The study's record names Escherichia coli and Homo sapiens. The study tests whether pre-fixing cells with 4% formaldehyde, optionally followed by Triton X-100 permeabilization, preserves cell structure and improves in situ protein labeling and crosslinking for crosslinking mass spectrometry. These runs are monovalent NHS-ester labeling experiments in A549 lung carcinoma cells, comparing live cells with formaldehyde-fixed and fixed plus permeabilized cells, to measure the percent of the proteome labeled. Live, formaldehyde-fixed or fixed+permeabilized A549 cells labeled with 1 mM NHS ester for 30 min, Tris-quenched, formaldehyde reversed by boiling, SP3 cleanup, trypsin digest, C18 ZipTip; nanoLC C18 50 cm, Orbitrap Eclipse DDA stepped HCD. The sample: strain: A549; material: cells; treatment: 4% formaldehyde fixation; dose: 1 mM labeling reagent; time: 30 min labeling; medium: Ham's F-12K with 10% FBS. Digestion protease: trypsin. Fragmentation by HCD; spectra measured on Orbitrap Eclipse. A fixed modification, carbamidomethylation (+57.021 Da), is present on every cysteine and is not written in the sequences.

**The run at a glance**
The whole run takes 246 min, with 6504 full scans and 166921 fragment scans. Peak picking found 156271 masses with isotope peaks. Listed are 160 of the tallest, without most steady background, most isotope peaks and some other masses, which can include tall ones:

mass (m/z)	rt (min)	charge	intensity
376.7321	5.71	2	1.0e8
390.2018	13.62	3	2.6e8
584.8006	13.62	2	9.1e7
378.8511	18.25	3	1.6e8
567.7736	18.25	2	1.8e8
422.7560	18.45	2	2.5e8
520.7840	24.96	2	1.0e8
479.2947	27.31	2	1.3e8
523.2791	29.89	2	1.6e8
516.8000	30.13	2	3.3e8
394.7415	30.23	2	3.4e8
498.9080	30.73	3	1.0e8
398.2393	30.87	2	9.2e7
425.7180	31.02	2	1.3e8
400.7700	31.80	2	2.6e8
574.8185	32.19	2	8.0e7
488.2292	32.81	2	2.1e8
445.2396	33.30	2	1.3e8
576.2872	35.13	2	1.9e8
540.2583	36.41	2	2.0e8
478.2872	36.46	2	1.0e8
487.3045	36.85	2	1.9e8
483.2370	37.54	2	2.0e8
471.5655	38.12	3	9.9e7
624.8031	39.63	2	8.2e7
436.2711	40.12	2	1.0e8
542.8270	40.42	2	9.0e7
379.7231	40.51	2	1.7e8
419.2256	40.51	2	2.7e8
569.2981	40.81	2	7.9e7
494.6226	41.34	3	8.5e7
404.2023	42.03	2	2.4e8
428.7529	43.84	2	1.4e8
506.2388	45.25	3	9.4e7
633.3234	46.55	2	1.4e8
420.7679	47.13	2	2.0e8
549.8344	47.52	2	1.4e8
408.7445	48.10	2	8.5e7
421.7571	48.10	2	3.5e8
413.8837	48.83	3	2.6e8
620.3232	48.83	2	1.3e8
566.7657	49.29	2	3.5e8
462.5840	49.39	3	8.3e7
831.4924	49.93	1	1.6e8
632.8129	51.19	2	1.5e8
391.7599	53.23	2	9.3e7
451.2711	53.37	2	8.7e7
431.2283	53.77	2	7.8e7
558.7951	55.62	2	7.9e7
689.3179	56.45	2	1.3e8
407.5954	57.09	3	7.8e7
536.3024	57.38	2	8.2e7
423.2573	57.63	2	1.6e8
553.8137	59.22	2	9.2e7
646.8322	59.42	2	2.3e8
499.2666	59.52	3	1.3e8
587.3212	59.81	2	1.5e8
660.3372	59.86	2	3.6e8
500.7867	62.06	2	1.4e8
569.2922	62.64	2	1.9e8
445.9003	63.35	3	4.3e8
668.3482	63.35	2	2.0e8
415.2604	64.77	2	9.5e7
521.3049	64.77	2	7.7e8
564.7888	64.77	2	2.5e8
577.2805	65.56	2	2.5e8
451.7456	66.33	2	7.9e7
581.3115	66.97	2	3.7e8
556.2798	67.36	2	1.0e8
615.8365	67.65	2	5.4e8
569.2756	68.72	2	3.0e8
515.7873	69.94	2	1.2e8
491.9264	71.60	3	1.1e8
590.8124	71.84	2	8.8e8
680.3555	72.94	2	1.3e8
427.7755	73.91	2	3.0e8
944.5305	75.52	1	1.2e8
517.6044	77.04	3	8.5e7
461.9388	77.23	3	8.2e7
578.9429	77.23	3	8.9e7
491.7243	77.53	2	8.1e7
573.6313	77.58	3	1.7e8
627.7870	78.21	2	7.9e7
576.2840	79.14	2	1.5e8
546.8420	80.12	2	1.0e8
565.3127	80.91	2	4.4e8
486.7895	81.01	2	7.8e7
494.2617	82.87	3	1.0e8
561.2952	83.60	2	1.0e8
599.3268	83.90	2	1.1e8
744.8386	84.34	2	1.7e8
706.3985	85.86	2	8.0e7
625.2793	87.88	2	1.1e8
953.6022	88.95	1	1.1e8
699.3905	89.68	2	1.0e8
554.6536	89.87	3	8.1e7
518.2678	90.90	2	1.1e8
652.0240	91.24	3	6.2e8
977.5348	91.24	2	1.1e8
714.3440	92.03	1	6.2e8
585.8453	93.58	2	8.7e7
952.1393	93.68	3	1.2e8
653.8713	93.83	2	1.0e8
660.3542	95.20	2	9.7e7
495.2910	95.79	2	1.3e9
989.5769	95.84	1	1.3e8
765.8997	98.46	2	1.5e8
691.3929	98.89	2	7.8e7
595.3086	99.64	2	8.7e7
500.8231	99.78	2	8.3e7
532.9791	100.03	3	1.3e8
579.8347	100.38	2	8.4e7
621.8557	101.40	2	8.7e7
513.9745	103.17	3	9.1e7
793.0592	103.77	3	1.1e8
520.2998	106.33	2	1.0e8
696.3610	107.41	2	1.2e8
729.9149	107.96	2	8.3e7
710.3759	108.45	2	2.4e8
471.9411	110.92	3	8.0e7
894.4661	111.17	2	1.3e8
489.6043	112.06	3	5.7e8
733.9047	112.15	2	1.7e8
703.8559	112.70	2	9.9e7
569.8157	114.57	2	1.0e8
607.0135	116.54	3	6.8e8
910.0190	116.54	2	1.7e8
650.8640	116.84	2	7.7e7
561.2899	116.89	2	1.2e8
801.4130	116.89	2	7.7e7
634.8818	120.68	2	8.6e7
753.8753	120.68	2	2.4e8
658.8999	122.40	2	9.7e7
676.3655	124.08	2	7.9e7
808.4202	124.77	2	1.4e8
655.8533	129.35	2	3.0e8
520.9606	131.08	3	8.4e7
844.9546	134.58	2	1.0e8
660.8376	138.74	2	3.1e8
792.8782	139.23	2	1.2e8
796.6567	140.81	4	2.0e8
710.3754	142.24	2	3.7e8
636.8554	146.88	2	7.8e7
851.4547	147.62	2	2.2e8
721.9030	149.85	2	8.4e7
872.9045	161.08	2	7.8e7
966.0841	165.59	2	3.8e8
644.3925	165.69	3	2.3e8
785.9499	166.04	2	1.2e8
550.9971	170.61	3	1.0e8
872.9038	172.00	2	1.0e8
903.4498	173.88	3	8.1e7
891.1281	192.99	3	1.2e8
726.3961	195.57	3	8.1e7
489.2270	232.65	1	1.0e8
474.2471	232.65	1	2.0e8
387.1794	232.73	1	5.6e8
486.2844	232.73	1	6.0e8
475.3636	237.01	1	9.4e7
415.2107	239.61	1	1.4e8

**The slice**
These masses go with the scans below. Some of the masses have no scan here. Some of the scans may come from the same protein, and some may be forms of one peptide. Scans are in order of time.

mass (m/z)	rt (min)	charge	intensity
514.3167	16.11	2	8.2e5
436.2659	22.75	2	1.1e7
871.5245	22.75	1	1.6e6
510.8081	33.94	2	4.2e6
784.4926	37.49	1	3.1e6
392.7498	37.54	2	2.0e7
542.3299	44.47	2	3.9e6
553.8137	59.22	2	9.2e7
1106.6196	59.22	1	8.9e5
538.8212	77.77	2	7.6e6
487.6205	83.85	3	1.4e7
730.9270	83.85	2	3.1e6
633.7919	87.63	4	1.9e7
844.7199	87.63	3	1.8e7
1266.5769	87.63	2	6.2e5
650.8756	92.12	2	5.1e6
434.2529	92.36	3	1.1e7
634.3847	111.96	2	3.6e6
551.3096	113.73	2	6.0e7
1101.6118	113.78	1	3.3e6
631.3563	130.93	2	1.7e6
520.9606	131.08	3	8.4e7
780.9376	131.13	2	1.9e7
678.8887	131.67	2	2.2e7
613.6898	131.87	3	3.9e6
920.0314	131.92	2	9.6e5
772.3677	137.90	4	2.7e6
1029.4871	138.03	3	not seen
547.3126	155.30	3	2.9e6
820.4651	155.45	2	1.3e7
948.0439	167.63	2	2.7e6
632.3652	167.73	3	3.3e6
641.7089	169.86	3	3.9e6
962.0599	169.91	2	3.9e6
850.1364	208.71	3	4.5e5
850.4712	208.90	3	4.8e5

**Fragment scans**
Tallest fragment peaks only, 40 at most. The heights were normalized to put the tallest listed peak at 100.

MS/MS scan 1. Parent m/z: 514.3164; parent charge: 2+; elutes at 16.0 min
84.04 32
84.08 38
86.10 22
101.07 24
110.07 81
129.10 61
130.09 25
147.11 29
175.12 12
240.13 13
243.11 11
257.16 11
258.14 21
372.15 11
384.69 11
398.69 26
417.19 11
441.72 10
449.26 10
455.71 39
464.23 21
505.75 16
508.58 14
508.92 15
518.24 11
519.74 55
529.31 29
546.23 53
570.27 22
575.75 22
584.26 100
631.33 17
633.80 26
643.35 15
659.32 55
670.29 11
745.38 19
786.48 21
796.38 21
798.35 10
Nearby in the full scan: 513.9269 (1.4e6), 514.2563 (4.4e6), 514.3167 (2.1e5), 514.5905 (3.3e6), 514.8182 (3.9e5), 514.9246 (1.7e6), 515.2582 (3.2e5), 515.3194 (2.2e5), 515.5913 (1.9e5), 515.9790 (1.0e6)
Peaks accounted for:
  147.11 y1
  786.48 y6
  129.10 y1-H2O
  130.09 y1-NH3
  449.26 y7-NH3²⁺
  84.04 imm E-H2O
  84.08 imm K-NH3
  86.10 imm L/I
  101.07 imm Q
Best match: IQEILQRK (0.15); else IQEKAVK(prop)R (0.10); else something unlisted (0.75)

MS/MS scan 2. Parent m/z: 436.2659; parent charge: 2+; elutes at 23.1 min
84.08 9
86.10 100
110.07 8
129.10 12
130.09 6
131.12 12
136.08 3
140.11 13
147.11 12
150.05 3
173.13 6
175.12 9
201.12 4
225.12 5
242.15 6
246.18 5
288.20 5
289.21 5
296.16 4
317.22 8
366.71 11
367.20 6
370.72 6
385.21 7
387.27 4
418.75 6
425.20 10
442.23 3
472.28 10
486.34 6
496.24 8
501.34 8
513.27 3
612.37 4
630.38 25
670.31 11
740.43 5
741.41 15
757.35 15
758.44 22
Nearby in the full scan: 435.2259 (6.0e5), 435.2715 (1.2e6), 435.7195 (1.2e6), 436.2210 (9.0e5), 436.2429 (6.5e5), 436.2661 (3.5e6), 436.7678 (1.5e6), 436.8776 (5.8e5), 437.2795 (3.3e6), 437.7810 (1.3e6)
Peaks accounted for:
  147.11 y1
  246.18 y2
  317.22 y3
  501.34 y4
  630.38 y5
  758.44 y6
  242.15 b2
  129.10 y1-H2O
  130.09 y1-NH3
  612.37 y5-H2O
  740.43 y6-H2O
  741.41 y6-NH3
  370.72 y6-H2O²⁺
  225.12 b2-NH3
  367.20 EK(prop)A-H2O internal
  385.21 EK(prop)A internal
  442.23 QEK(prop) internal
  513.27 QEK(prop)A internal
  84.08 imm K-NH3
  86.10 imm L/I
Best match: IQEK(prop)AVK (0.90)
Protein: Aldo-keto reductase family 1 member B10 (AKR1B10, O60218)

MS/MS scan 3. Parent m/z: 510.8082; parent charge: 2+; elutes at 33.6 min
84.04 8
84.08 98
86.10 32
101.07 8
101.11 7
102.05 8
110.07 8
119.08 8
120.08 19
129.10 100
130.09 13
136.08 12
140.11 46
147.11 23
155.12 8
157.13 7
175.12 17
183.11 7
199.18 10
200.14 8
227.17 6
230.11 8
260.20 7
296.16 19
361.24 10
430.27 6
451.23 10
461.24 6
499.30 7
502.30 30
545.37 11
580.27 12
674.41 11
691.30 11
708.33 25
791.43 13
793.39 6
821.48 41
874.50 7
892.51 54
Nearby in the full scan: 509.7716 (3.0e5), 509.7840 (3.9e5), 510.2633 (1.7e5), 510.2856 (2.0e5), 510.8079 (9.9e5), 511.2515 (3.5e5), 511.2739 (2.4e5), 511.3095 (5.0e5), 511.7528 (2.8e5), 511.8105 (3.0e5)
Peaks accounted for:
  147.11 y1
  260.20 y2
  361.24 y3
  545.37 y4
  674.41 y5
  821.48 y6
  892.51 y7
  200.14 b2
  874.50 b7
  129.10 y1-H2O
  130.09 y1-NH3
  183.11 b2-NH3
  230.11 b4-NH3²⁺
  101.11 a1
  502.30 prec-NH3²⁺
  461.24 FEK(prop) internal
  84.04 imm E-H2O
  84.08 imm K-NH3
  86.10 imm L/I
  102.05 imm E
  120.08 imm F
Best match: KAFEK(prop)TLK (0.90)
Protein: Aldo-keto reductase family 1 member B10 (AKR1B10, O60218) (or a close relative)

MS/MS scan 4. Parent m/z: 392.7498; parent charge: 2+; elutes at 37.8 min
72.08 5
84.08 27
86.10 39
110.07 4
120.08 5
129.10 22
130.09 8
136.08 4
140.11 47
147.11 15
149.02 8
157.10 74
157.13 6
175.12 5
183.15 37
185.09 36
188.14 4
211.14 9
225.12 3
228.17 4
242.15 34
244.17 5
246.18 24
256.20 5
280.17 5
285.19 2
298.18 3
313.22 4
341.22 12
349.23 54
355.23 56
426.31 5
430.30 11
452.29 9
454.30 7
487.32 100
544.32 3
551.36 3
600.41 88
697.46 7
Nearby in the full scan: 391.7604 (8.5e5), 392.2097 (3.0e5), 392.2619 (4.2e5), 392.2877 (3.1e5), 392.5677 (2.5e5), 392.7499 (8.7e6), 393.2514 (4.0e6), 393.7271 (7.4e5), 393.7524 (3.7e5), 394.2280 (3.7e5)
Peaks accounted for:
  147.11 y1
  246.18 y2
  430.30 y3
  487.32 y4
  244.17 y4²⁺
  600.41 y5
  697.46 y6
  349.23 y6²⁺
  185.09 b2
  298.18 b3
  129.10 y1-H2O
  130.09 y1-NH3
  228.17 y2-H2O
  280.17 b3-H2O
  157.10 a2
  183.15 PL-CO internal
  211.14 PL internal
  242.15 GK(prop) internal
  341.22 GK(prop)V internal
  355.23 LGK(prop) internal
  452.29 PLGK(prop) internal
  454.30 LGK(prop)V internal
  551.36 PLGK(prop)V internal
  72.08 imm V
  84.08 imm K-NH3
  86.10 imm L/I
Best match: SPLGK(prop)VK (0.90)
Protein: Aldo-keto reductase family 1 member B10 (AKR1B10, O60218)

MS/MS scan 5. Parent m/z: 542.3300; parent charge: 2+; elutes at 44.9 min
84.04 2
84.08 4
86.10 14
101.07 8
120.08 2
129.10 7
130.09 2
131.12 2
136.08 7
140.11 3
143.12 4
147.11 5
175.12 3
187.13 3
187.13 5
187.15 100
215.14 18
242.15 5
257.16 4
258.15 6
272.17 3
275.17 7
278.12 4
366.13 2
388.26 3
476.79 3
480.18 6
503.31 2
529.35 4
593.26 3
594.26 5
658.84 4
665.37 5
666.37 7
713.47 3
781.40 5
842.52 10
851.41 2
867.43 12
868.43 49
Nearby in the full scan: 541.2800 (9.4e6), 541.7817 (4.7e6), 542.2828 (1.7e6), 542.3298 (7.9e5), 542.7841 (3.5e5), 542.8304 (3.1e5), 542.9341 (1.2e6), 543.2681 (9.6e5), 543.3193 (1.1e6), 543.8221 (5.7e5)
Peaks accounted for:
  175.12 y1
  529.35 y4
  713.47 y5
  842.52 y6
  242.15 b2
  476.79 y7-H2O²⁺
  84.04 imm E-H2O
  86.10 imm L/I
  101.07 imm Q
Best match: IQEK(prop)AVK(prop)R (0.40); else something unlisted (0.60)
Protein: Aldo-keto reductase family 1 member B10 (AKR1B10, O60218), if the peptide is right

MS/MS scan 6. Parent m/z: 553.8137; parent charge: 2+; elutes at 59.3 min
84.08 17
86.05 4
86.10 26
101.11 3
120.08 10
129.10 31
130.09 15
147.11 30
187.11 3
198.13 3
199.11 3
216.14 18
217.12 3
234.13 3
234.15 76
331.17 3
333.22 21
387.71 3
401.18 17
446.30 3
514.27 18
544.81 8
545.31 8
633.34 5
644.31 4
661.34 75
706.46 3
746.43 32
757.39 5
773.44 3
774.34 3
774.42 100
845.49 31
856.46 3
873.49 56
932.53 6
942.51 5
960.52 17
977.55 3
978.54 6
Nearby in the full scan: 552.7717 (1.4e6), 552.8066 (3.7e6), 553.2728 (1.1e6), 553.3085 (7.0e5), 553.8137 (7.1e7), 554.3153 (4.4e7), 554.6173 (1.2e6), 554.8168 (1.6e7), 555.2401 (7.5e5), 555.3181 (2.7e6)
Peaks accounted for:
  147.11 y1
  234.15 y2
  333.22 y3
  446.30 y4
  706.46 y6
  401.18 b3
  514.27 b4
  661.34 b5
  331.17 b5²⁺
  774.42 b6
  387.71 b6²⁺
  873.49 b7
  960.52 b8
  129.10 y1-H2O
  130.09 y1-NH3
  216.14 y2-H2O
  217.12 y2-NH3
  644.31 b5-NH3
  757.39 b6-NH3
  856.46 b7-NH3
  942.51 b8-H2O
  633.34 a5
  746.43 a6
  845.49 a7
  932.53 a8
  544.81 prec-H2O²⁺
  545.31 prec-NH3²⁺
  187.11 VS internal
  84.08 imm K-NH3
  86.10 imm L/I
  101.11 imm K
  120.08 imm F
Best match: REDLFIVSK (0.99)
Protein: Aldo-keto reductase family 1 member B10 (AKR1B10, O60218) (or a close relative)

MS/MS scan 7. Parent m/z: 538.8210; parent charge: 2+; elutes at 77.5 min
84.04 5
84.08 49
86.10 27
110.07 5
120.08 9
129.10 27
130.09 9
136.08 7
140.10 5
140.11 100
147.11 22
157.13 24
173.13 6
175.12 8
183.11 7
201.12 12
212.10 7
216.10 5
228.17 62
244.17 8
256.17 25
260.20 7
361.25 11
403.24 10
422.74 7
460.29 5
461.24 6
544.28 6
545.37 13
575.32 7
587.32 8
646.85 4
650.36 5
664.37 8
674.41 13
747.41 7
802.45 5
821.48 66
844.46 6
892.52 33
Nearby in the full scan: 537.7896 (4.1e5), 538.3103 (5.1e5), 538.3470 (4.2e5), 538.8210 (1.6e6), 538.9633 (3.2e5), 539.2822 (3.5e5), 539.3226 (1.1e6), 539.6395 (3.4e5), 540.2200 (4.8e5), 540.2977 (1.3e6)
Compared with scan 3, the neutral mass is about 56.03 Da heavier. Recurring here: that scan's y1, y2, y3, y4, y5, y6 and y7. Moved by the same mass: that scan's b2 to 256.17.
Peaks accounted for:
  147.11 y1
  260.20 y2
  361.25 y3
  545.37 y4
  674.41 y5
  821.48 y6
  892.52 y7
  256.17 b2
  403.24 b3
  129.10 y1-H2O
  130.09 y1-NH3
  157.13 a1
  228.17 a2
  461.24 FEK(prop) internal
  84.04 imm E-H2O
  84.08 imm K-NH3
  86.10 imm L/I
  120.08 imm F
Best match: K(prop)AFEK(prop)TLK (0.90)
Protein: Aldo-keto reductase family 1 member B10 (AKR1B10, O60218) (or a close relative)

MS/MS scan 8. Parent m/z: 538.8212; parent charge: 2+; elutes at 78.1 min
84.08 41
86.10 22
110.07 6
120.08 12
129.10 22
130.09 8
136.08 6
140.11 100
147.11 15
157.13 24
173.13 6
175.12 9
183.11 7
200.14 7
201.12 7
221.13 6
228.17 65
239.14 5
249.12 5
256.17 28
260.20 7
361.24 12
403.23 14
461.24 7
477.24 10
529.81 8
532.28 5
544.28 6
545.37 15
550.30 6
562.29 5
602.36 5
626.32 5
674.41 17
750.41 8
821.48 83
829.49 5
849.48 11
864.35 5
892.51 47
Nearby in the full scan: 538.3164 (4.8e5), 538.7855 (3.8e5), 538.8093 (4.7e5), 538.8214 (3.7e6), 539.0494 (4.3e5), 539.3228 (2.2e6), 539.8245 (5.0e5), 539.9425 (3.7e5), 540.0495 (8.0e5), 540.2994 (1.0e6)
Same precursor as scan 7. The peaks in common include scan 7's b3, y1, y2, y3, y4, y5, y6 and y7.
Peaks accounted for:
  147.11 y1
  260.20 y2
  361.24 y3
  545.37 y4
  674.41 y5
  821.48 y6
  892.51 y7
  256.17 b2
  403.23 b3
  532.28 b4
  129.10 y1-H2O
  130.09 y1-NH3
  239.14 b2-NH3
  157.13 a1
  228.17 a2
  461.24 FEK(prop) internal
  562.29 FEK(prop)T internal
  84.08 imm K-NH3
  86.10 imm L/I
  120.08 imm F
Best match: K(prop)AFEK(prop)TLK (0.75); else (prop)-KAFEK(prop)TLK (0.15)
Protein: Aldo-keto reductase family 1 member B10 (AKR1B10, O60218) (or a close relative)

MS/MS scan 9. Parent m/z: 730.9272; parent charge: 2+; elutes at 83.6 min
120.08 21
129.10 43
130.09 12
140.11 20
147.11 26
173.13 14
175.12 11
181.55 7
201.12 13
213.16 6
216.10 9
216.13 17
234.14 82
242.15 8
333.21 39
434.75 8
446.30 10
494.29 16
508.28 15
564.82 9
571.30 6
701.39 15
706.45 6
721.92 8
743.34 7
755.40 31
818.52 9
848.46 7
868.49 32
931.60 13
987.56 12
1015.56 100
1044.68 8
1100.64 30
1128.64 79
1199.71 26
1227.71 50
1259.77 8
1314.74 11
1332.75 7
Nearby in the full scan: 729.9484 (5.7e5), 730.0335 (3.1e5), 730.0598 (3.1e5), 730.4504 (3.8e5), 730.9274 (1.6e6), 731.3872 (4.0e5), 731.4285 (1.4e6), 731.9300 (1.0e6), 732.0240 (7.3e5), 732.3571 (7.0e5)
Compared with scan 6, this peptide measures about 354.23 Da heavier. The peaks in common include that scan's y1, y2, y3, y4 and y6. Shifted by that mass, divided by the ion's charge: scan 6's b3 to 755.40 (b6 here), b4 to 868.49 (b7 here), b5 to 1015.56 (b8 here), b5²⁺ to 508.28 (b8²⁺ here), b6 to 1128.64 (b9 here).
Peaks accounted for:
  147.11 y1
  234.14 y2
  333.21 y3
  446.30 y4
  706.45 y6
  755.40 b6
  868.49 b7
  434.75 b7²⁺
  1015.56 b8
  508.28 b8²⁺
  1128.64 b9
  564.82 b9²⁺
  1227.71 b10
  1314.74 b11
  129.10 y1-H2O
  130.09 y1-NH3
  216.13 y2-H2O
  987.56 a8
  1100.64 a9
  1199.71 a10
  721.92 prec-H2O²⁺
  213.16 IV internal
  120.08 imm F
Best match: AVK(prop)REDLFIVSK (0.85); else something unlisted (0.15)
Protein: Aldo-keto reductase family 1 member B10 (AKR1B10, O60218)

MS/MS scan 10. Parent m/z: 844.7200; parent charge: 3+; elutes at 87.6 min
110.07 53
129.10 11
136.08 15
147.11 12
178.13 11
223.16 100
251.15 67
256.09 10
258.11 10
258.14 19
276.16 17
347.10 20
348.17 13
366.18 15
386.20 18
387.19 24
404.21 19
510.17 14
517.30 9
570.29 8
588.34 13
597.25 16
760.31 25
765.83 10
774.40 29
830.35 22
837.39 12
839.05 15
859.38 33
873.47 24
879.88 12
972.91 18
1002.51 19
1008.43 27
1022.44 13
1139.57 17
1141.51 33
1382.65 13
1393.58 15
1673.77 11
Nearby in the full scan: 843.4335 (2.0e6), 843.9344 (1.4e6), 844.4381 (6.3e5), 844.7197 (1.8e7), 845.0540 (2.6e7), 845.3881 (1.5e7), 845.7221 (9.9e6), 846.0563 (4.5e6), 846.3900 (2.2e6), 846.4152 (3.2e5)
Peaks accounted for:
  147.11 y1
  276.16 y2
  404.21 y3
  517.30 y4
  588.34 y5
  774.40 y7
  873.47 y8
  1002.51 y9
  1139.57 y10
  570.29 y10²⁺
  1382.65 y12
  1673.77 y14
  837.39 y14²⁺
  1141.51 y19²⁺
  251.15 b2
  366.18 b3
  597.25 b5
  760.31 b6
  859.38 b7
  1022.44 b8
  1393.58 b11
  765.83 b12²⁺
  830.35 b13²⁺
  879.88 b14²⁺
  972.91 b16²⁺
  1008.43 b17²⁺
  129.10 y1-H2O
  258.14 y2-H2O
  386.20 y3-H2O
  387.19 y3-NH3
  348.17 b3-H2O
  223.16 a2
  839.05 prec-NH3³⁺
  258.11 QE internal
  347.10 DCA internal
  510.17 DCAY internal
  110.07 imm H
  136.08 imm Y
Best match: HIDCAYVYQNEHEVGEAIQEK (0.99)
Protein: Aldo-keto reductase family 1 member B10 (AKR1B10, O60218)

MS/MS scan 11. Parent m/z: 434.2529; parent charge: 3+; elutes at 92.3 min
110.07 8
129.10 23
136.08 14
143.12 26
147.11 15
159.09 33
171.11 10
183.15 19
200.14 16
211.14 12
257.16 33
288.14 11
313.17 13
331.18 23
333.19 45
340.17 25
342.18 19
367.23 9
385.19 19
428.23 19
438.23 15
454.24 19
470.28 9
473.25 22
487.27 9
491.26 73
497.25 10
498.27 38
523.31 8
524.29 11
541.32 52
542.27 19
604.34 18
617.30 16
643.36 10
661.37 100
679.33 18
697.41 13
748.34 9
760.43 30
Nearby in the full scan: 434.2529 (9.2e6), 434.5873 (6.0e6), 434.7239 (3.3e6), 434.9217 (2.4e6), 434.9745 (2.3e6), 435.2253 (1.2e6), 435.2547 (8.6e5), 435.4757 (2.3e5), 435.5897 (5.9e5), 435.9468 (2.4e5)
Peaks accounted for:
  147.11 y1
  333.19 y2
  491.26 y4
  604.34 y5
  661.37 y6
  760.43 y7
  200.14 b2
  331.18 b3
  428.23 b4
  541.32 b5
  697.41 b7
  129.10 y1-H2O
  473.25 y4-H2O
  643.36 y6-H2O
  313.17 b3-H2O
  523.31 b5-H2O
  524.29 b5-NH3
  143.12 GL-CO internal
  171.11 GL internal
  183.15 PI-CO internal
  211.14 PI internal
  288.14 TW internal
  342.18 MPI internal
  367.23 PIVG internal
  470.28 KMPI internal
  159.09 imm W
Best match: AKMPIVGLGTWK (0.99)
Protein: Aldo-keto reductase family 1 member B10 (AKR1B10, O60218)

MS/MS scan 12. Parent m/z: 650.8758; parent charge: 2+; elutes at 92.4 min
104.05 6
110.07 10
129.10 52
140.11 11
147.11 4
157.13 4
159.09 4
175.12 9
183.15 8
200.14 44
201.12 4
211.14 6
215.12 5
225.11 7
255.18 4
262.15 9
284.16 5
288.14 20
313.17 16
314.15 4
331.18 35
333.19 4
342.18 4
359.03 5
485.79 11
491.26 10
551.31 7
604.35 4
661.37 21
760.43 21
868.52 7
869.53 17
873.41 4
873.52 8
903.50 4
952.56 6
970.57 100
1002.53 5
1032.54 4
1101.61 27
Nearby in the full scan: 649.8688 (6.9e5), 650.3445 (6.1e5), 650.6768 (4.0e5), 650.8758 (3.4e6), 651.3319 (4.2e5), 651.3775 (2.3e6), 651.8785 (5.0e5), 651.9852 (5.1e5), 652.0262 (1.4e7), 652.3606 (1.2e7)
The same neutral mass as scan 11, in a different charge state and at about the same time. Recurring here: scan 11's b2, b3, y1, y2, y4, y5, y6 and y7.
Peaks accounted for:
  147.11 y1
  333.19 y2
  491.26 y4
  604.35 y5
  661.37 y6
  760.43 y7
  873.52 y8
  970.57 y9
  485.79 y9²⁺
  1101.61 y10
  551.31 y10²⁺
  200.14 b2
  331.18 b3
  129.10 y1-H2O
  952.56 y9-H2O
  313.17 b3-H2O
  314.15 b3-NH3
  183.15 PI-CO internal
  211.14 PI internal
  342.18 MPI internal
  104.05 imm M
  159.09 imm W
Best match: AKMPIVGLGTWK (0.99)
Protein: Aldo-keto reductase family 1 member B10 (AKR1B10, O60218)

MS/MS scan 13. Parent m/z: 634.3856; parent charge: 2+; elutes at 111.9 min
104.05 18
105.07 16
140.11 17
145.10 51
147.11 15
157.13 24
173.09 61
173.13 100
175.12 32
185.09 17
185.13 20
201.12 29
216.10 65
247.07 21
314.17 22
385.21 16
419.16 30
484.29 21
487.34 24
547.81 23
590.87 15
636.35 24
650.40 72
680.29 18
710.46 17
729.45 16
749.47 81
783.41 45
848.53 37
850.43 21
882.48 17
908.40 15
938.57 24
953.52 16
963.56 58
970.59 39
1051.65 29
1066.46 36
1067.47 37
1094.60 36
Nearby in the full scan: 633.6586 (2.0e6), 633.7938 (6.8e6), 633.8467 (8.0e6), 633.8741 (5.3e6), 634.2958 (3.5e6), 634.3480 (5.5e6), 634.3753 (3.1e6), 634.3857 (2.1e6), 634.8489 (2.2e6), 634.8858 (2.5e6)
Peaks accounted for:
  147.11 y1
  729.45 y6
  970.59 y8
  590.87 y10²⁺
  185.09 b2
Best match: SPLGK(prop)VK(prop)EAVK (0.35); else something unlisted (0.65)
Protein: Aldo-keto reductase family 1 member B10 (AKR1B10, O60218), if the peptide is right

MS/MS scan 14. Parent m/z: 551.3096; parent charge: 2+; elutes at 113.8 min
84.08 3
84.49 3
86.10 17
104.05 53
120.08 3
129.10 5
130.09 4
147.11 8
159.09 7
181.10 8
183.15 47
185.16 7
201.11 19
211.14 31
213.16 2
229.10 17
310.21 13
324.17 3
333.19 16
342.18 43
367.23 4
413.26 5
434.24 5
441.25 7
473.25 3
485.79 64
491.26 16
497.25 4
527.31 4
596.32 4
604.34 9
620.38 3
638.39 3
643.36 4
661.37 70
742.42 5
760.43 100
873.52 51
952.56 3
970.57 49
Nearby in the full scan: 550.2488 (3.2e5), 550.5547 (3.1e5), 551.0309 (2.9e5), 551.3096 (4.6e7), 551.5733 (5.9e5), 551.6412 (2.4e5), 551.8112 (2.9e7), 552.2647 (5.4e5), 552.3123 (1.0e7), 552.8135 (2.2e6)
Against scan 11, the neutral mass is about 199.13 Da lighter. Recurring here: that scan's y1, y2, y4, y5, y6 and y7. Shifted by that mass: that scan's b4 to 229.10 (b2 here), b5 to 342.18 (b3 here).
Peaks accounted for:
  147.11 y1
  333.19 y2
  434.24 y3
  491.26 y4
  604.34 y5
  661.37 y6
  760.43 y7
  873.52 y8
  970.57 y9
  485.79 y9²⁺
  229.10 b2
  342.18 b3
  441.25 b4
  129.10 y1-H2O
  130.09 y1-NH3
  473.25 y4-H2O
  643.36 y6-H2O
  742.42 y7-H2O
  952.56 y9-H2O
  324.17 b3-H2O
  201.11 a2
  413.26 a4
  183.15 PI-CO internal
  185.16 IV-CO internal
  211.14 PI internal
  213.16 IV internal
  310.21 PIV internal
  367.23 PIVG internal
  84.08 imm K-NH3
  86.10 imm L/I
  104.05 imm M
  159.09 imm W
Best match: MPIVGLGTWK (0.99)
Protein: Aldo-keto reductase family 1 member B10 (AKR1B10, O60218)

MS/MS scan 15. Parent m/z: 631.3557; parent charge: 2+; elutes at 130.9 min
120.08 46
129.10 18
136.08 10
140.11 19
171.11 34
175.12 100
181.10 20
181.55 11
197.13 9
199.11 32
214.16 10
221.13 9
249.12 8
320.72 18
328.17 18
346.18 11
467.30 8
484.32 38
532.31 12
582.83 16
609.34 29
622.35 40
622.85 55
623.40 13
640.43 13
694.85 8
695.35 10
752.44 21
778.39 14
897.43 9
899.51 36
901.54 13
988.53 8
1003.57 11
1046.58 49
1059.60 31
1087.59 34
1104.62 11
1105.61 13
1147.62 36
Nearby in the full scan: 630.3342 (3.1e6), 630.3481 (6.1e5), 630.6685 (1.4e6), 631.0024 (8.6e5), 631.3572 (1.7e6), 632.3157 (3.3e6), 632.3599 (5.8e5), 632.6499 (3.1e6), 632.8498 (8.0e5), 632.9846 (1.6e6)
Peaks accounted for:
  175.12 y1
  484.32 y4
  640.43 y5
  320.72 y5²⁺
  532.31 y8²⁺
  582.83 y9²⁺
  199.11 b2
  346.18 b3
  778.39 b6
  988.53 b8
  1087.59 b9
  467.30 y4-NH3
  623.40 y5-NH3
  752.44 y6-NH3
  899.51 y7-NH3
  1046.58 y8-NH3
  1147.62 y9-NH3
  181.10 b2-H2O
  328.17 b3-H2O
  171.11 a2
  1059.60 a9
  622.35 prec-H2O²⁺
  622.85 prec-NH3²⁺
  221.13 TF-CO internal
  249.12 TF internal
  120.08 imm F
Best match: PTFFERPLVR (0.99)
Protein: Aldo-keto reductase family 1 member B10 (AKR1B10, O60218) (or a close relative)

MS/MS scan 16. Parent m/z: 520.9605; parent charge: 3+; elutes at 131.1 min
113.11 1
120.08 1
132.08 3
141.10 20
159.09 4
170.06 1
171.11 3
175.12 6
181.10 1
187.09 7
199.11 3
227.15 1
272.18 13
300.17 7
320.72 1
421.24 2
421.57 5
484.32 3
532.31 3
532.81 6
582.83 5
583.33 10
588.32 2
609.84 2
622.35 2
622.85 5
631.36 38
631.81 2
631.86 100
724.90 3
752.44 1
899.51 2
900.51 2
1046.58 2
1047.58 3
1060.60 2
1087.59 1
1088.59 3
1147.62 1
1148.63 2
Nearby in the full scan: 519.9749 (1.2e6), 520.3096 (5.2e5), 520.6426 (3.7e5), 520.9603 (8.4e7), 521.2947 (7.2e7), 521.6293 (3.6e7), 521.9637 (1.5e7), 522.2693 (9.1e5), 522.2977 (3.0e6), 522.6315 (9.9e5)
Relative to scan 15, the neutral mass is about 299.16 Da heavier. Recurring here: that scan's y1, y4, y5²⁺, y8²⁺ and y9²⁺.
Peaks accounted for:
  175.12 y1
  484.32 y4
  320.72 y5²⁺
  532.31 y8²⁺
  582.83 y9²⁺
  631.36 y10²⁺
  421.24 y10³⁺
  300.17 b2
  752.44 y6-NH3
  899.51 y7-NH3
  1046.58 y8-NH3
  1147.62 y9-NH3
  622.35 y10-H2O²⁺
  272.18 a2
  120.08 imm F
  159.09 imm W
Best match: LWPTFFERPLVR (0.98)
Protein: Aldo-keto reductase family 1 member B10 (AKR1B10, O60218)

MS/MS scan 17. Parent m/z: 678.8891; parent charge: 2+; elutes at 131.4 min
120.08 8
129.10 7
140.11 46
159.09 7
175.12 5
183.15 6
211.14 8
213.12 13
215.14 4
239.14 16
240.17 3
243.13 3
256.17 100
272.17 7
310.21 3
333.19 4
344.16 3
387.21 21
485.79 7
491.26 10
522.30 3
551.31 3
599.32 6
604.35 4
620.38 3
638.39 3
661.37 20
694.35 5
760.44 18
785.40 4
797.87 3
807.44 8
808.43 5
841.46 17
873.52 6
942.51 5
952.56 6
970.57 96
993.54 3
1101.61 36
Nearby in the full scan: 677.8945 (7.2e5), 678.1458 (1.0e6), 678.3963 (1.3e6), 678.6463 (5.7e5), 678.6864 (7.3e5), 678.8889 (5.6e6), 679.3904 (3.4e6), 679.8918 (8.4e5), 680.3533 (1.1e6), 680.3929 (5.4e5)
Compared with scan 12, this peptide measures about 56.03 Da heavier. Shared peaks include that scan's y5, y6, y7, y8, y9, y9²⁺, y10 and y10²⁺. Moved by the same mass: that scan's b2 to 256.17, b3 to 387.21.
Peaks accounted for:
  333.19 y2
  491.26 y4
  604.35 y5
  661.37 y6
  760.44 y7
  873.52 y8
  970.57 y9
  485.79 y9²⁺
  1101.61 y10
  551.31 y10²⁺
  256.17 b2
  387.21 b3
  129.10 y1-H2O
  952.56 y9-H2O
  239.14 b2-NH3
  183.15 PI-CO internal
  211.14 PI internal
  310.21 PIV internal
  159.09 imm W
Best match: AK(prop)MPIVGLGTWK (0.90)
Protein: Aldo-keto reductase family 1 member B10 (AKR1B10, O60218)

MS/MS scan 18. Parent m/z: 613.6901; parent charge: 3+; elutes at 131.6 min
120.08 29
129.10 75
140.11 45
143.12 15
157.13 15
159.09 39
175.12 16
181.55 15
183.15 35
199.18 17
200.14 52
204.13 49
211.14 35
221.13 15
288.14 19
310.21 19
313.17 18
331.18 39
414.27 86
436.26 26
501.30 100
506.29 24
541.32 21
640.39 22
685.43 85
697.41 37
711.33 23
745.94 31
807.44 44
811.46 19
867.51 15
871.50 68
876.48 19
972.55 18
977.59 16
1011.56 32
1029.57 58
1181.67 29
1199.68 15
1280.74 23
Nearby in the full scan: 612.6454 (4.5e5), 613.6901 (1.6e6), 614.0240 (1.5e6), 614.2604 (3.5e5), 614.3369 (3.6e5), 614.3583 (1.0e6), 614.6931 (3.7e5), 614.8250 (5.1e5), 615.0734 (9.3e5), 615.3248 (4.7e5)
Compared with scan 12, the neutral mass is about 538.31 Da heavier. The peaks in common include scan 12's b2 and b3. Moved by the same mass: scan 12's y1 to 685.43 (y6 here), y2 to 871.50 (y7 here), y4 to 1029.57 (y9 here), y6 to 1199.68 (y11 here).
Peaks accounted for:
  204.13 y2
  414.27 y4
  501.30 y5
  685.43 y6
  871.50 y7
  436.26 y7²⁺
  972.55 y8
  1029.57 y9
  1199.68 y11
  200.14 b2
  331.18 b3
  541.32 b5
  640.39 b6
  697.41 b7
  867.51 b9
  129.10 y1-H2O
  1011.56 y9-H2O
  506.29 y9-H2O²⁺
  1181.67 y11-H2O
  1280.74 y12-H2O
  745.94 y14-H2O²⁺
  811.46 y15-H2O²⁺
  313.17 b3-H2O
  183.15 PI-CO internal
  211.14 PI internal
  288.14 TW internal
  310.21 PIV internal
  159.09 imm W
Best match: AKMPIVGLGTWK(prop)SPLGK (0.90)
Protein: Aldo-keto reductase family 1 member B10 (AKR1B10, O60218)

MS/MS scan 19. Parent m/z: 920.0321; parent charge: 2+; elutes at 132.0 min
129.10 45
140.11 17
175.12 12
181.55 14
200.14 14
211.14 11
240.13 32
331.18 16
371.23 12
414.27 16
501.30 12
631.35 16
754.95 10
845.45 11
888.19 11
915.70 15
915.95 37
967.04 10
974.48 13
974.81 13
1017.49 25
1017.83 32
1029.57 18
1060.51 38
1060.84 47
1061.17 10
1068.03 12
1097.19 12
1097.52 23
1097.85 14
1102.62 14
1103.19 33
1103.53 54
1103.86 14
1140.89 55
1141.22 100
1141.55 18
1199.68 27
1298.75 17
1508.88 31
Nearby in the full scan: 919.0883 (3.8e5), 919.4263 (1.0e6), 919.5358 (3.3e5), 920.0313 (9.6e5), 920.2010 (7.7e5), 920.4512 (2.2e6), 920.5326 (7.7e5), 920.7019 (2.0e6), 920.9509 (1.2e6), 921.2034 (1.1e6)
Peaks accounted for:
  414.27 y4
  501.30 y5
  1029.57 y9
  1199.68 y11
  1298.75 y12
  1508.88 y14
  754.95 y14²⁺
  200.14 b2
  331.18 b3
  129.10 y1-H2O
Best match: AKMPIVGLGTWK(prop)SPLGK (0.35); else something unlisted (0.65)
Protein: Aldo-keto reductase family 1 member B10 (AKR1B10, O60218), if the peptide is right

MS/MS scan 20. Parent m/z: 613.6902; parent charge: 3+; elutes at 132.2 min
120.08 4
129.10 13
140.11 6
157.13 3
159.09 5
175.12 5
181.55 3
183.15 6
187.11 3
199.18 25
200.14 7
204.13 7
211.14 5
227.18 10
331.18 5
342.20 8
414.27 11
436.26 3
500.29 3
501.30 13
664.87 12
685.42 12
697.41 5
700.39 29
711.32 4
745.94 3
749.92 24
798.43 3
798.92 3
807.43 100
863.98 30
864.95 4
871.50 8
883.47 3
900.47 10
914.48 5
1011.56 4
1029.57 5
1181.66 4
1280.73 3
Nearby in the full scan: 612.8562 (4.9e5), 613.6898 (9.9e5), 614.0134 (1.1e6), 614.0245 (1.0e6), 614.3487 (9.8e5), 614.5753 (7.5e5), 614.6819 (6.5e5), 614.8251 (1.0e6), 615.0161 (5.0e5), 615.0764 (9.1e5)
The same precursor as scan 18. Shared peaks include scan 18's b7, y2, y4, y5, y6, y7, y7²⁺ and y9.
Peaks accounted for:
  204.13 y2
  414.27 y4
  501.30 y5
  685.42 y6
  871.50 y7
  436.26 y7²⁺
  1029.57 y9
  200.14 b2
  331.18 b3
  697.41 b7
  129.10 y1-H2O
  187.11 y2-NH3
  1011.56 y9-H2O
  1181.66 y11-H2O
  1280.73 y12-H2O
  745.94 y14-H2O²⁺
  159.09 imm W
Best match: AKMPIVGLGTWK(prop)SPLGK (0.90)
Protein: Aldo-keto reductase family 1 member B10 (AKR1B10, O60218)

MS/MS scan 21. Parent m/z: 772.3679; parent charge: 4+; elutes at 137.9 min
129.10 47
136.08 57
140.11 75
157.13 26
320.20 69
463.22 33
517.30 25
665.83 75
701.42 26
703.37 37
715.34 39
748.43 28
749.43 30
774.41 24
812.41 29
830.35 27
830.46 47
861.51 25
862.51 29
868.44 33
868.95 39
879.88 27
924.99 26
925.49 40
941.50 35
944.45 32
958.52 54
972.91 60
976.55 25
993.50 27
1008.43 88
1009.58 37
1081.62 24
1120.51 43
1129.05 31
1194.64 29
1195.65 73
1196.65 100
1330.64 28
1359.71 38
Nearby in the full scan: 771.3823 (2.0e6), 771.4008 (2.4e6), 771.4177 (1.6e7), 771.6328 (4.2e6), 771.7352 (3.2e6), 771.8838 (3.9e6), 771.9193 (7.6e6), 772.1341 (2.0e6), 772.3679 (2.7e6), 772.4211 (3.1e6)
Peaks accounted for:
  517.30 y4
  701.42 y5
  830.46 y6
  958.52 y7
  830.35 b13²⁺
  879.88 b14²⁺
  972.91 b16²⁺
  1008.43 b17²⁺
  129.10 y1-H2O
  941.50 y7-NH3
  136.08 imm Y
Best match: HIDCAYVYQNEHEVGEAIQEK(prop)IQEK (0.40); else something unlisted (0.60)
Protein: Aldo-keto reductase family 1 member B10 (AKR1B10, O60218), if the peptide is right

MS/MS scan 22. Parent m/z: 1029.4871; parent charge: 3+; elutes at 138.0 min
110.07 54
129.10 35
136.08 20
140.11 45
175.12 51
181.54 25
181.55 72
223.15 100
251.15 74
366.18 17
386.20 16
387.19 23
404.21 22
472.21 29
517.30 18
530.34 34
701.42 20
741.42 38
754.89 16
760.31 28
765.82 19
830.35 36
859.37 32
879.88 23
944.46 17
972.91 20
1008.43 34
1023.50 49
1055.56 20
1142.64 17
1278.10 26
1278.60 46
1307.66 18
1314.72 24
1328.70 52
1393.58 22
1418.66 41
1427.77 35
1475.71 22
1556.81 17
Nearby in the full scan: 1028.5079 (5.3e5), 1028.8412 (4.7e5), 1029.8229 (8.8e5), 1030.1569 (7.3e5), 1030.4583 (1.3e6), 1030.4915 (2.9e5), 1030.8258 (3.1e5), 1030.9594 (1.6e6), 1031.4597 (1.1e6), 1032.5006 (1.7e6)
Relative to scan 10, this peptide measures about 554.30 Da heavier. Shared peaks include that scan's b11, b12²⁺, b13²⁺, b14²⁺, b16²⁺, b17²⁺, y3 and y4. Moved by the same mass: scan 10's y1 to 701.42 (y5 here), y5 to 1142.64 (y9 here), y7 to 1328.70 (y11 here), y8 to 1427.77 (y12 here), y9 to 1556.81 (y13 here).
Peaks accounted for:
  404.21 y3
  517.30 y4
  701.42 y5
  1142.64 y9
  1328.70 y11
  1427.77 y12
  1556.81 y13
  1418.66 y23²⁺
  251.15 b2
  366.18 b3
  760.31 b6
  859.37 b7
  1393.58 b11
  765.82 b12²⁺
  830.35 b13²⁺
  879.88 b14²⁺
  972.91 b16²⁺
  1008.43 b17²⁺
  129.10 y1-H2O
  386.20 y3-H2O
  387.19 y3-NH3
  223.15 a2
  110.07 imm H
  136.08 imm Y
Best match: HIDCAYVYQNEHEVGEAIQEK(prop)IQEK (0.90)
Protein: Aldo-keto reductase family 1 member B10 (AKR1B10, O60218)

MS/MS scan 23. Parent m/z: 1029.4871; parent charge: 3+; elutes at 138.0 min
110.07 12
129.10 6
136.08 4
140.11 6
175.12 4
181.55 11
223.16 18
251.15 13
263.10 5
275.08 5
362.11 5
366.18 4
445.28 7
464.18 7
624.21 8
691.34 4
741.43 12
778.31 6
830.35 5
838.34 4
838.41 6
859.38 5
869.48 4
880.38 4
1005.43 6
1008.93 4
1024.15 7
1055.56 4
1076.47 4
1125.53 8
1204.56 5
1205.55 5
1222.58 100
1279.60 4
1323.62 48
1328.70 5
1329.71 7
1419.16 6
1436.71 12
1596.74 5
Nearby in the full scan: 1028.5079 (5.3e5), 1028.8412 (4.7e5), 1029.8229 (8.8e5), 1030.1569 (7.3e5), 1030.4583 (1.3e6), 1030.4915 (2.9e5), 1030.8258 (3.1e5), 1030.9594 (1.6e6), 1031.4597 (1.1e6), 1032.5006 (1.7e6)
Peaks accounted for:
  1328.70 y11
  251.15 b2
  366.18 b3
  859.38 b7
  830.35 b13²⁺
  129.10 y1-H2O
  223.16 a2
  110.07 imm H
  136.08 imm Y
  1329.71 y11 iso1
Best match: HIDCAYVYQNEHEVGEAIQEK(prop)IQEK (0.20); else HIDCAYVYQNEHEVGEAIQEKIQEK(prop) (0.10); else something unlisted (0.70)
Protein: Aldo-keto reductase family 1 member B10 (AKR1B10, O60218), if the peptide is right

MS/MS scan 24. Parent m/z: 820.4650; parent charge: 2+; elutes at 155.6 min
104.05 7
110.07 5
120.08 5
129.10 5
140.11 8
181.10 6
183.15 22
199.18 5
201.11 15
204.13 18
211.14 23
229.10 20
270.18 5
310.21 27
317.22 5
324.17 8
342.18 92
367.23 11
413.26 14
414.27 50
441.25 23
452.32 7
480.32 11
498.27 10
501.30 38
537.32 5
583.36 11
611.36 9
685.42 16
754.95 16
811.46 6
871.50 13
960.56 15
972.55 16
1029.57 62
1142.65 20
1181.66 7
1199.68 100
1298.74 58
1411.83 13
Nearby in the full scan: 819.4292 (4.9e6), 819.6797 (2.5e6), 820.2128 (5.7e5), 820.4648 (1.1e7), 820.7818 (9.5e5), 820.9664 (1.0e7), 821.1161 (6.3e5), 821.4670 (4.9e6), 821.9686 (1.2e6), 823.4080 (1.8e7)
Relative to scan 18, the neutral mass is about 199.13 Da lighter. The peaks in common include that scan's y2, y4, y5, y6, y7, y8, y9 and y11. Moved by the same mass: that scan's b5 to 342.18 (b3 here), b6 to 441.25 (b4 here), b7 to 498.27 (b5 here).
Peaks accounted for:
  204.13 y2
  317.22 y3
  414.27 y4
  501.30 y5
  685.42 y6
  871.50 y7
  972.55 y8
  1029.57 y9
  1142.65 y10
  1199.68 y11
  1298.74 y12
  1411.83 y13
  754.95 y14²⁺
  229.10 b2
  342.18 b3
  441.25 b4
  498.27 b5
  611.36 b6
  129.10 y1-H2O
  1181.66 y11-H2O
  324.17 b3-H2O
  201.11 a2
  413.26 a4
  583.36 a6
  811.46 prec-H2O²⁺
  183.15 PI-CO internal
  211.14 PI internal
  270.18 IVG internal
  310.21 PIV internal
  367.23 PIVG internal
  480.32 PIVGL internal
  104.05 imm M
Best match: MPIVGLGTWK(prop)SPLGK (0.90)
Protein: Aldo-keto reductase family 1 member B10 (AKR1B10, O60218)

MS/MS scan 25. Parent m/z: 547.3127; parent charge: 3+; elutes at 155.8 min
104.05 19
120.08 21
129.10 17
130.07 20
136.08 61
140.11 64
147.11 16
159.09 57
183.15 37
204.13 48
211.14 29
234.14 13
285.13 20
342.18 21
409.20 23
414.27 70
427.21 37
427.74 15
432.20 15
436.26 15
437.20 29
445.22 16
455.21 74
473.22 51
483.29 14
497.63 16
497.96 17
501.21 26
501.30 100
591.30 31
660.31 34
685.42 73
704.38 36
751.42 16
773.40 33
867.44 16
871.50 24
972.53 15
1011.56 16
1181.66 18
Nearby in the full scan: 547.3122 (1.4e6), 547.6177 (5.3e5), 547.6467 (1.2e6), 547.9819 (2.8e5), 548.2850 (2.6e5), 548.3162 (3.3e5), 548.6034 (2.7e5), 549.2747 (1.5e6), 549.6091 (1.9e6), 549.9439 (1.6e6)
The same neutral mass as scan 24, in a different charge state and at about the same time. Recurring here: scan 24's b3, y2, y4, y5, y6 and y7.
Peaks accounted for:
  147.11 y1
  204.13 y2
  414.27 y4
  501.30 y5
  685.42 y6
  871.50 y7
  436.26 y7²⁺
  342.18 b3
  129.10 y1-H2O
  483.29 y5-H2O
  427.74 y7-NH3²⁺
  1011.56 y9-H2O
  1181.66 y11-H2O
  751.42 b8-H2O
  183.15 PI-CO internal
  211.14 PI internal
  104.05 imm M
  159.09 imm W
Best match: MPIVGLGTWK(prop)SPLGK (0.90)
Protein: Aldo-keto reductase family 1 member B10 (AKR1B10, O60218)

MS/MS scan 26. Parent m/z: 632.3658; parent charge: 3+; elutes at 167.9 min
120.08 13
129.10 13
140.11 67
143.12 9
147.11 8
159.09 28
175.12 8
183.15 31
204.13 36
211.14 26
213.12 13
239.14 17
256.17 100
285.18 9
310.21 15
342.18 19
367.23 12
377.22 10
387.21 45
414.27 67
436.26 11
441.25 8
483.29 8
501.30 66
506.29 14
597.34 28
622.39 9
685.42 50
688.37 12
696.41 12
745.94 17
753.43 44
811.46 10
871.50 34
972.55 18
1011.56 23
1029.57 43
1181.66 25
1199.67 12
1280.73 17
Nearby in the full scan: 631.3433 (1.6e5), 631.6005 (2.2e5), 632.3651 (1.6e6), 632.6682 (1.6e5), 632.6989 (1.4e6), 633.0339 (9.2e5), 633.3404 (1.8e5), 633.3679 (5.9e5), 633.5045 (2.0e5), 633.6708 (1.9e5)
Against scan 20, this peptide measures about 56.03 Da heavier. Shared peaks include scan 20's y2, y4, y5, y6, y7, y7²⁺ and y9. Moved by the same mass: that scan's b2 to 256.17, b3 to 387.21, b7 to 753.43.
Peaks accounted for:
  147.11 y1
  204.13 y2
  414.27 y4
  501.30 y5
  685.42 y6
  871.50 y7
  436.26 y7²⁺
  972.55 y8
  1029.57 y9
  1199.67 y11
  256.17 b2
  387.21 b3
  597.34 b5
  696.41 b6
  753.43 b7
  377.22 b7²⁺
  129.10 y1-H2O
  483.29 y5-H2O
  1011.56 y9-H2O
  506.29 y9-H2O²⁺
  1181.66 y11-H2O
  1280.73 y12-H2O
  745.94 y14-H2O²⁺
  811.46 y15-H2O²⁺
  239.14 b2-NH3
  183.15 PI-CO internal
  211.14 PI internal
  310.21 PIV internal
  342.18 MPI internal
  367.23 PIVG internal
  441.25 MPIV internal
  159.09 imm W
Best match: AK(prop)MPIVGLGTWK(prop)SPLGK (0.90)
Protein: Aldo-keto reductase family 1 member B10 (AKR1B10, O60218)

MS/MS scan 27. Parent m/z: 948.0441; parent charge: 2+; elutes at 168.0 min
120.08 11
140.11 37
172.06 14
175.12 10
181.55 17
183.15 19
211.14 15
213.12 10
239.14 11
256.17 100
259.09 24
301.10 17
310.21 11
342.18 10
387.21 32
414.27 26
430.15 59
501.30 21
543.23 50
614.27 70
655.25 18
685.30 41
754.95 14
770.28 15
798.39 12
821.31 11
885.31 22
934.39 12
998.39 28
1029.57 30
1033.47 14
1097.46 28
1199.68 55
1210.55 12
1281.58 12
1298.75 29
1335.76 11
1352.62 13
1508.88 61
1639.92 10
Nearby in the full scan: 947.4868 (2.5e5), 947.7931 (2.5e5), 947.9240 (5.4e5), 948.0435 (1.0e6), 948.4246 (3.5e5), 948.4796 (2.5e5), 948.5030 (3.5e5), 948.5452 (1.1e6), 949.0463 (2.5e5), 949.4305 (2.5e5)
Peaks accounted for:
  414.27 y4
  501.30 y5
  1029.57 y9
  1199.68 y11
  1298.75 y12
  1508.88 y14
  754.95 y14²⁺
  1639.92 y15
  256.17 b2
  387.21 b3
  239.14 b2-NH3
  310.21 PIV internal
  342.18 MPI internal
Best match: AK(prop)MPIVGLGTWK(prop)SPLGK (0.40); else something unlisted (0.60)
Protein: Aldo-keto reductase family 1 member B10 (AKR1B10, O60218), if the peptide is right

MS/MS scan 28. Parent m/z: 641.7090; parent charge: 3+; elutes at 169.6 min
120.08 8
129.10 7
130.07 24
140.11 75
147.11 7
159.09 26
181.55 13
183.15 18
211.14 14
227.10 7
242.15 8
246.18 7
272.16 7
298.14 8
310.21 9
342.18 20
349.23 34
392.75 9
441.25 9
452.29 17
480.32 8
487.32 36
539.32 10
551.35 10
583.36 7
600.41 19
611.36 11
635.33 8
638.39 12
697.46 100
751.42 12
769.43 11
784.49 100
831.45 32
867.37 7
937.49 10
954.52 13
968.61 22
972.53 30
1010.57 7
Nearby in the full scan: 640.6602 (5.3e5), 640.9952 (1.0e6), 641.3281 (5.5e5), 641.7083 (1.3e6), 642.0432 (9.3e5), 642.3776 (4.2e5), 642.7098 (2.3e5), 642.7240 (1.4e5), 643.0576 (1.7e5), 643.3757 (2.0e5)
Against scan 25, this peptide measures about 283.19 Da heavier. The peaks in common include scan 25's b3 and y1. Shifted by that mass: scan 25's y2 to 487.32 (y4 here), y4 to 697.46 (y6 here), y5 to 784.49 (y7 here), y6 to 968.61 (y8 here).
Peaks accounted for:
  147.11 y1
  246.18 y2
  487.32 y4
  600.41 y5
  697.46 y6
  349.23 y6²⁺
  784.49 y7
  392.75 y7²⁺
  968.61 y8
  342.18 b3
  441.25 b4
  611.36 b6
  769.43 b8
  129.10 y1-H2O
  751.42 b8-H2O
  937.49 b9-H2O
  583.36 a6
  183.15 PI-CO internal
  211.14 PI internal
  242.15 GK(prop) internal
  272.16 K(prop)S internal
  310.21 PIV internal
  452.29 PLGK(prop) internal
  480.32 PIVGL internal
  551.35 PLGK(prop)V internal
  159.09 imm W
Best match: MPIVGLGTWK(prop)SPLGK(prop)VK (0.90)
Protein: Aldo-keto reductase family 1 member B10 (AKR1B10, O60218)

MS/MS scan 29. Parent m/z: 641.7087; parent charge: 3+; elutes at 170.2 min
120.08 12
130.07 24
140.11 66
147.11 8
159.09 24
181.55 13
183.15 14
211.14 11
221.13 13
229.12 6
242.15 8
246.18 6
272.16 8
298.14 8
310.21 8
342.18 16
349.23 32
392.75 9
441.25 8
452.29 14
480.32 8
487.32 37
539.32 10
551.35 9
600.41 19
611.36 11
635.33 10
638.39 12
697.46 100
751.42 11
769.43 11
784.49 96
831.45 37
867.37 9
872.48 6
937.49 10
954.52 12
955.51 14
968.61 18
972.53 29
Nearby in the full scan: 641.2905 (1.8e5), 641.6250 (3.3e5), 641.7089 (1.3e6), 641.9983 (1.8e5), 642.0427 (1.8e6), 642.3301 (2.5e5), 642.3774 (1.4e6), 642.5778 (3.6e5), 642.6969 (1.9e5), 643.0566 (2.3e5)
Same precursor as scan 28. Recurring here: that scan's y2, y4, y5, y6, y6²⁺, y7, y7²⁺ and y8.
Peaks accounted for:
  147.11 y1
  246.18 y2
  487.32 y4
  600.41 y5
  697.46 y6
  349.23 y6²⁺
  784.49 y7
  392.75 y7²⁺
  968.61 y8
  342.18 b3
  441.25 b4
  611.36 b6
  769.43 b8
  955.51 b9
  751.42 b8-H2O
  937.49 b9-H2O
  183.15 PI-CO internal
  211.14 PI internal
  242.15 GK(prop) internal
  272.16 K(prop)S internal
  310.21 PIV internal
  452.29 PLGK(prop) internal
  480.32 PIVGL internal
  551.35 PLGK(prop)V internal
  159.09 imm W
Best match: MPIVGLGTWK(prop)SPLGK(prop)VK (0.90)
Protein: Aldo-keto reductase family 1 member B10 (AKR1B10, O60218)

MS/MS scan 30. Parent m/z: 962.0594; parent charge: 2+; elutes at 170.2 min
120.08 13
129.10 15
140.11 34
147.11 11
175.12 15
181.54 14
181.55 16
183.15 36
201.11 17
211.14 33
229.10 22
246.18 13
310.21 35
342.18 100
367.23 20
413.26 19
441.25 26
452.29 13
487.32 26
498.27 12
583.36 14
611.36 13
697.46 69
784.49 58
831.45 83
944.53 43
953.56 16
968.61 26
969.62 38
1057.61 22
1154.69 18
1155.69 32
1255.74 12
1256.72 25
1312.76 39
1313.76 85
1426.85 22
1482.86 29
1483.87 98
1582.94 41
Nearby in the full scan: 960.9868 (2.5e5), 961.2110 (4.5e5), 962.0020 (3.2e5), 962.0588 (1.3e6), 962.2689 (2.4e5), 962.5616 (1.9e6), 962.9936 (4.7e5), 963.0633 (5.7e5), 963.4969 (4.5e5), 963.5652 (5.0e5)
Same neutral mass as scan 29, at another charge and at about the same time. Recurring here: that scan's b4, b6, y1, y2, y4, y6, y7 and y8.
Peaks accounted for:
  147.11 y1
  246.18 y2
  487.32 y4
  697.46 y6
  784.49 y7
  968.61 y8
  1154.69 y9
  1255.74 y10
  1312.76 y11
  1482.86 y13
  229.10 b2
  342.18 b3
  441.25 b4
  498.27 b5
  611.36 b6
  129.10 y1-H2O
  201.11 a2
  413.26 a4
  583.36 a6
  310.21 PIV internal
  367.23 PIVG internal
  452.29 PLGK(prop) internal
Best match: MPIVGLGTWK(prop)SPLGK(prop)VK (0.90)
Protein: Aldo-keto reductase family 1 member B10 (AKR1B10, O60218)

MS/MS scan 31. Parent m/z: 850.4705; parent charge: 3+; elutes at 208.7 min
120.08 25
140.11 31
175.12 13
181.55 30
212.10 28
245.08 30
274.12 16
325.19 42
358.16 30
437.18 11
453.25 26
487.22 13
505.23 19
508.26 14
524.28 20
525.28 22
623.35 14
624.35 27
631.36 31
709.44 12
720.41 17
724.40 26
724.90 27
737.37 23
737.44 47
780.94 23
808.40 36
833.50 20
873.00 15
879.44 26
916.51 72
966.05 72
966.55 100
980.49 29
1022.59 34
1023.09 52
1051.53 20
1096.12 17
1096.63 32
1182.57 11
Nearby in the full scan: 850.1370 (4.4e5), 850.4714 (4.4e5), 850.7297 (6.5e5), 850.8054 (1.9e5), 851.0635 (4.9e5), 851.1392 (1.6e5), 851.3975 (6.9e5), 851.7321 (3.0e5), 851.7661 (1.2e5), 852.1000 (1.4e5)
Peaks accounted for:
  175.12 y1
  631.36 y10²⁺
  724.40 y11²⁺
  780.94 y12²⁺
  873.00 y13²⁺
  916.51 y14²⁺
  966.05 y15²⁺
  1022.59 y16²⁺
  1096.12 y17²⁺
  245.08 b2
  358.16 b3
  505.23 b4
  487.22 b4-H2O
  120.08 imm F
  724.90 y11²⁺ iso1
  966.55 y15²⁺ iso1
  1023.09 y16²⁺ iso1
  1096.63 y17²⁺ iso1
Best match: EDLFIVSK(prop)LWPTFFERPLVR via the M+1 peak (0.90)
Protein: Aldo-keto reductase family 1 member B10 (AKR1B10, O60218)

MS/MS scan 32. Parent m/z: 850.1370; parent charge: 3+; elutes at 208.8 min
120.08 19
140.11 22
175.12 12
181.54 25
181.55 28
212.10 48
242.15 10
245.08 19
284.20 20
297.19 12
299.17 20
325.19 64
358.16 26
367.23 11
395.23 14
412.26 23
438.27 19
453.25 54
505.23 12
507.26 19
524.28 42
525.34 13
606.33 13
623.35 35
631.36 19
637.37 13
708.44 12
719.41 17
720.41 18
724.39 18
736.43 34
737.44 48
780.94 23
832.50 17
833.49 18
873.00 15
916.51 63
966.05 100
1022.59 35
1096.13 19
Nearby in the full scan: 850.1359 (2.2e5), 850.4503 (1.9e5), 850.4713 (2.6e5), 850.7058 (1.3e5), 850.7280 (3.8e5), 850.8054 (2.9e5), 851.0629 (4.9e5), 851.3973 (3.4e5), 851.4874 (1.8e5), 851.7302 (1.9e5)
Peaks accounted for:
  175.12 y1
  631.36 y10²⁺
  724.39 y11²⁺
  780.94 y12²⁺
  873.00 y13²⁺
  916.51 y14²⁺
  966.05 y15²⁺
  1022.59 y16²⁺
  1096.13 y17²⁺
  245.08 b2
  358.16 b3
  505.23 b4
  120.08 imm F
Best match: EDLFIVSK(prop)LWPTFFERPLVR (0.90)
Protein: Aldo-keto reductase family 1 member B10 (AKR1B10, O60218)

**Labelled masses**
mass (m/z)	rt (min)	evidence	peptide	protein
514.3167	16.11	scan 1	IQEILQRK (only a guess)	-
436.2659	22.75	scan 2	IQEK(prop)AVK	AKR1B10
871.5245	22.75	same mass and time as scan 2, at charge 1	IQEK(prop)AVK	AKR1B10
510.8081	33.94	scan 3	KAFEK(prop)TLK	AKR1B10 (or a close relative)
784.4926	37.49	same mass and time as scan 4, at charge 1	SPLGK(prop)VK	AKR1B10
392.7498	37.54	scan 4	SPLGK(prop)VK	AKR1B10
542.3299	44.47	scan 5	IQEK(prop)AVK(prop)R (only a guess)	AKR1B10, if the peptide is right
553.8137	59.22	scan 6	REDLFIVSK	AKR1B10 (or a close relative)
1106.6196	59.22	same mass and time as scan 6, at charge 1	REDLFIVSK	AKR1B10 (or a close relative)
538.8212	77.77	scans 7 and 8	K(prop)AFEK(prop)TLK	AKR1B10 (or a close relative)
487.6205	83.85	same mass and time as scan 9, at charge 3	AVK(prop)REDLFIVSK	AKR1B10
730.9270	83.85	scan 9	AVK(prop)REDLFIVSK	AKR1B10
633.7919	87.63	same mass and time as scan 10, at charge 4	HIDCAYVYQNEHEVGEAIQEK	AKR1B10
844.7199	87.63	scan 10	HIDCAYVYQNEHEVGEAIQEK	AKR1B10
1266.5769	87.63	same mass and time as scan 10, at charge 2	HIDCAYVYQNEHEVGEAIQEK	AKR1B10
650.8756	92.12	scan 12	AKMPIVGLGTWK	AKR1B10
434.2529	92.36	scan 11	AKMPIVGLGTWK	AKR1B10
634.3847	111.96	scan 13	SPLGK(prop)VK(prop)EAVK (only a guess)	AKR1B10, if the peptide is right
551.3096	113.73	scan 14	MPIVGLGTWK	AKR1B10
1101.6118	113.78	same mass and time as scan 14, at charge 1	MPIVGLGTWK	AKR1B10
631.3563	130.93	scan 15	PTFFERPLVR	AKR1B10 (or a close relative)
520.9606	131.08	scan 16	LWPTFFERPLVR	AKR1B10
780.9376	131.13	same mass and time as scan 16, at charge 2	LWPTFFERPLVR	AKR1B10
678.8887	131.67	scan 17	AK(prop)MPIVGLGTWK	AKR1B10
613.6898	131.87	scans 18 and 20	AKMPIVGLGTWK(prop)SPLGK	AKR1B10
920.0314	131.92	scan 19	AKMPIVGLGTWK(prop)SPLGK (only a guess)	AKR1B10, if the peptide is right
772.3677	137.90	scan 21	HIDCAYVYQNEHEVGEAIQEK(prop)IQEK (only a guess)	AKR1B10, if the peptide is right
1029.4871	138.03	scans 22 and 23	HIDCAYVYQNEHEVGEAIQEK(prop)IQEK	AKR1B10
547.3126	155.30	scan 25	MPIVGLGTWK(prop)SPLGK	AKR1B10
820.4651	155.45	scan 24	MPIVGLGTWK(prop)SPLGK	AKR1B10
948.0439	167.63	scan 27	AK(prop)MPIVGLGTWK(prop)SPLGK (only a guess)	AKR1B10, if the peptide is right
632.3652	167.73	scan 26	AK(prop)MPIVGLGTWK(prop)SPLGK	AKR1B10
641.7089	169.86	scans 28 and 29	MPIVGLGTWK(prop)SPLGK(prop)VK	AKR1B10
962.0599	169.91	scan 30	MPIVGLGTWK(prop)SPLGK(prop)VK	AKR1B10
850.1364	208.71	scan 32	EDLFIVSK(prop)LWPTFFERPLVR	AKR1B10
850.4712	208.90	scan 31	EDLFIVSK(prop)LWPTFFERPLVR via the M+1 peak	AKR1B10

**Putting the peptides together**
- Scans 2, 3, 4, 6, 7, 8, 9, 10, 11, 12, 14, 15, 16, 17, 18, 20, 22, 24, 25, 26, 28, 29, 30, 31 and 32: 15 peptides of Aldo-keto reductase family 1 member B10 (AKR1B10, O60218). These scans cover residues 11-29 and 42-98 of its 316 residues. 3 of the peptides could also come from a close relative. Scans 5, 13, 19, 21, 23 and 27 may belong here too.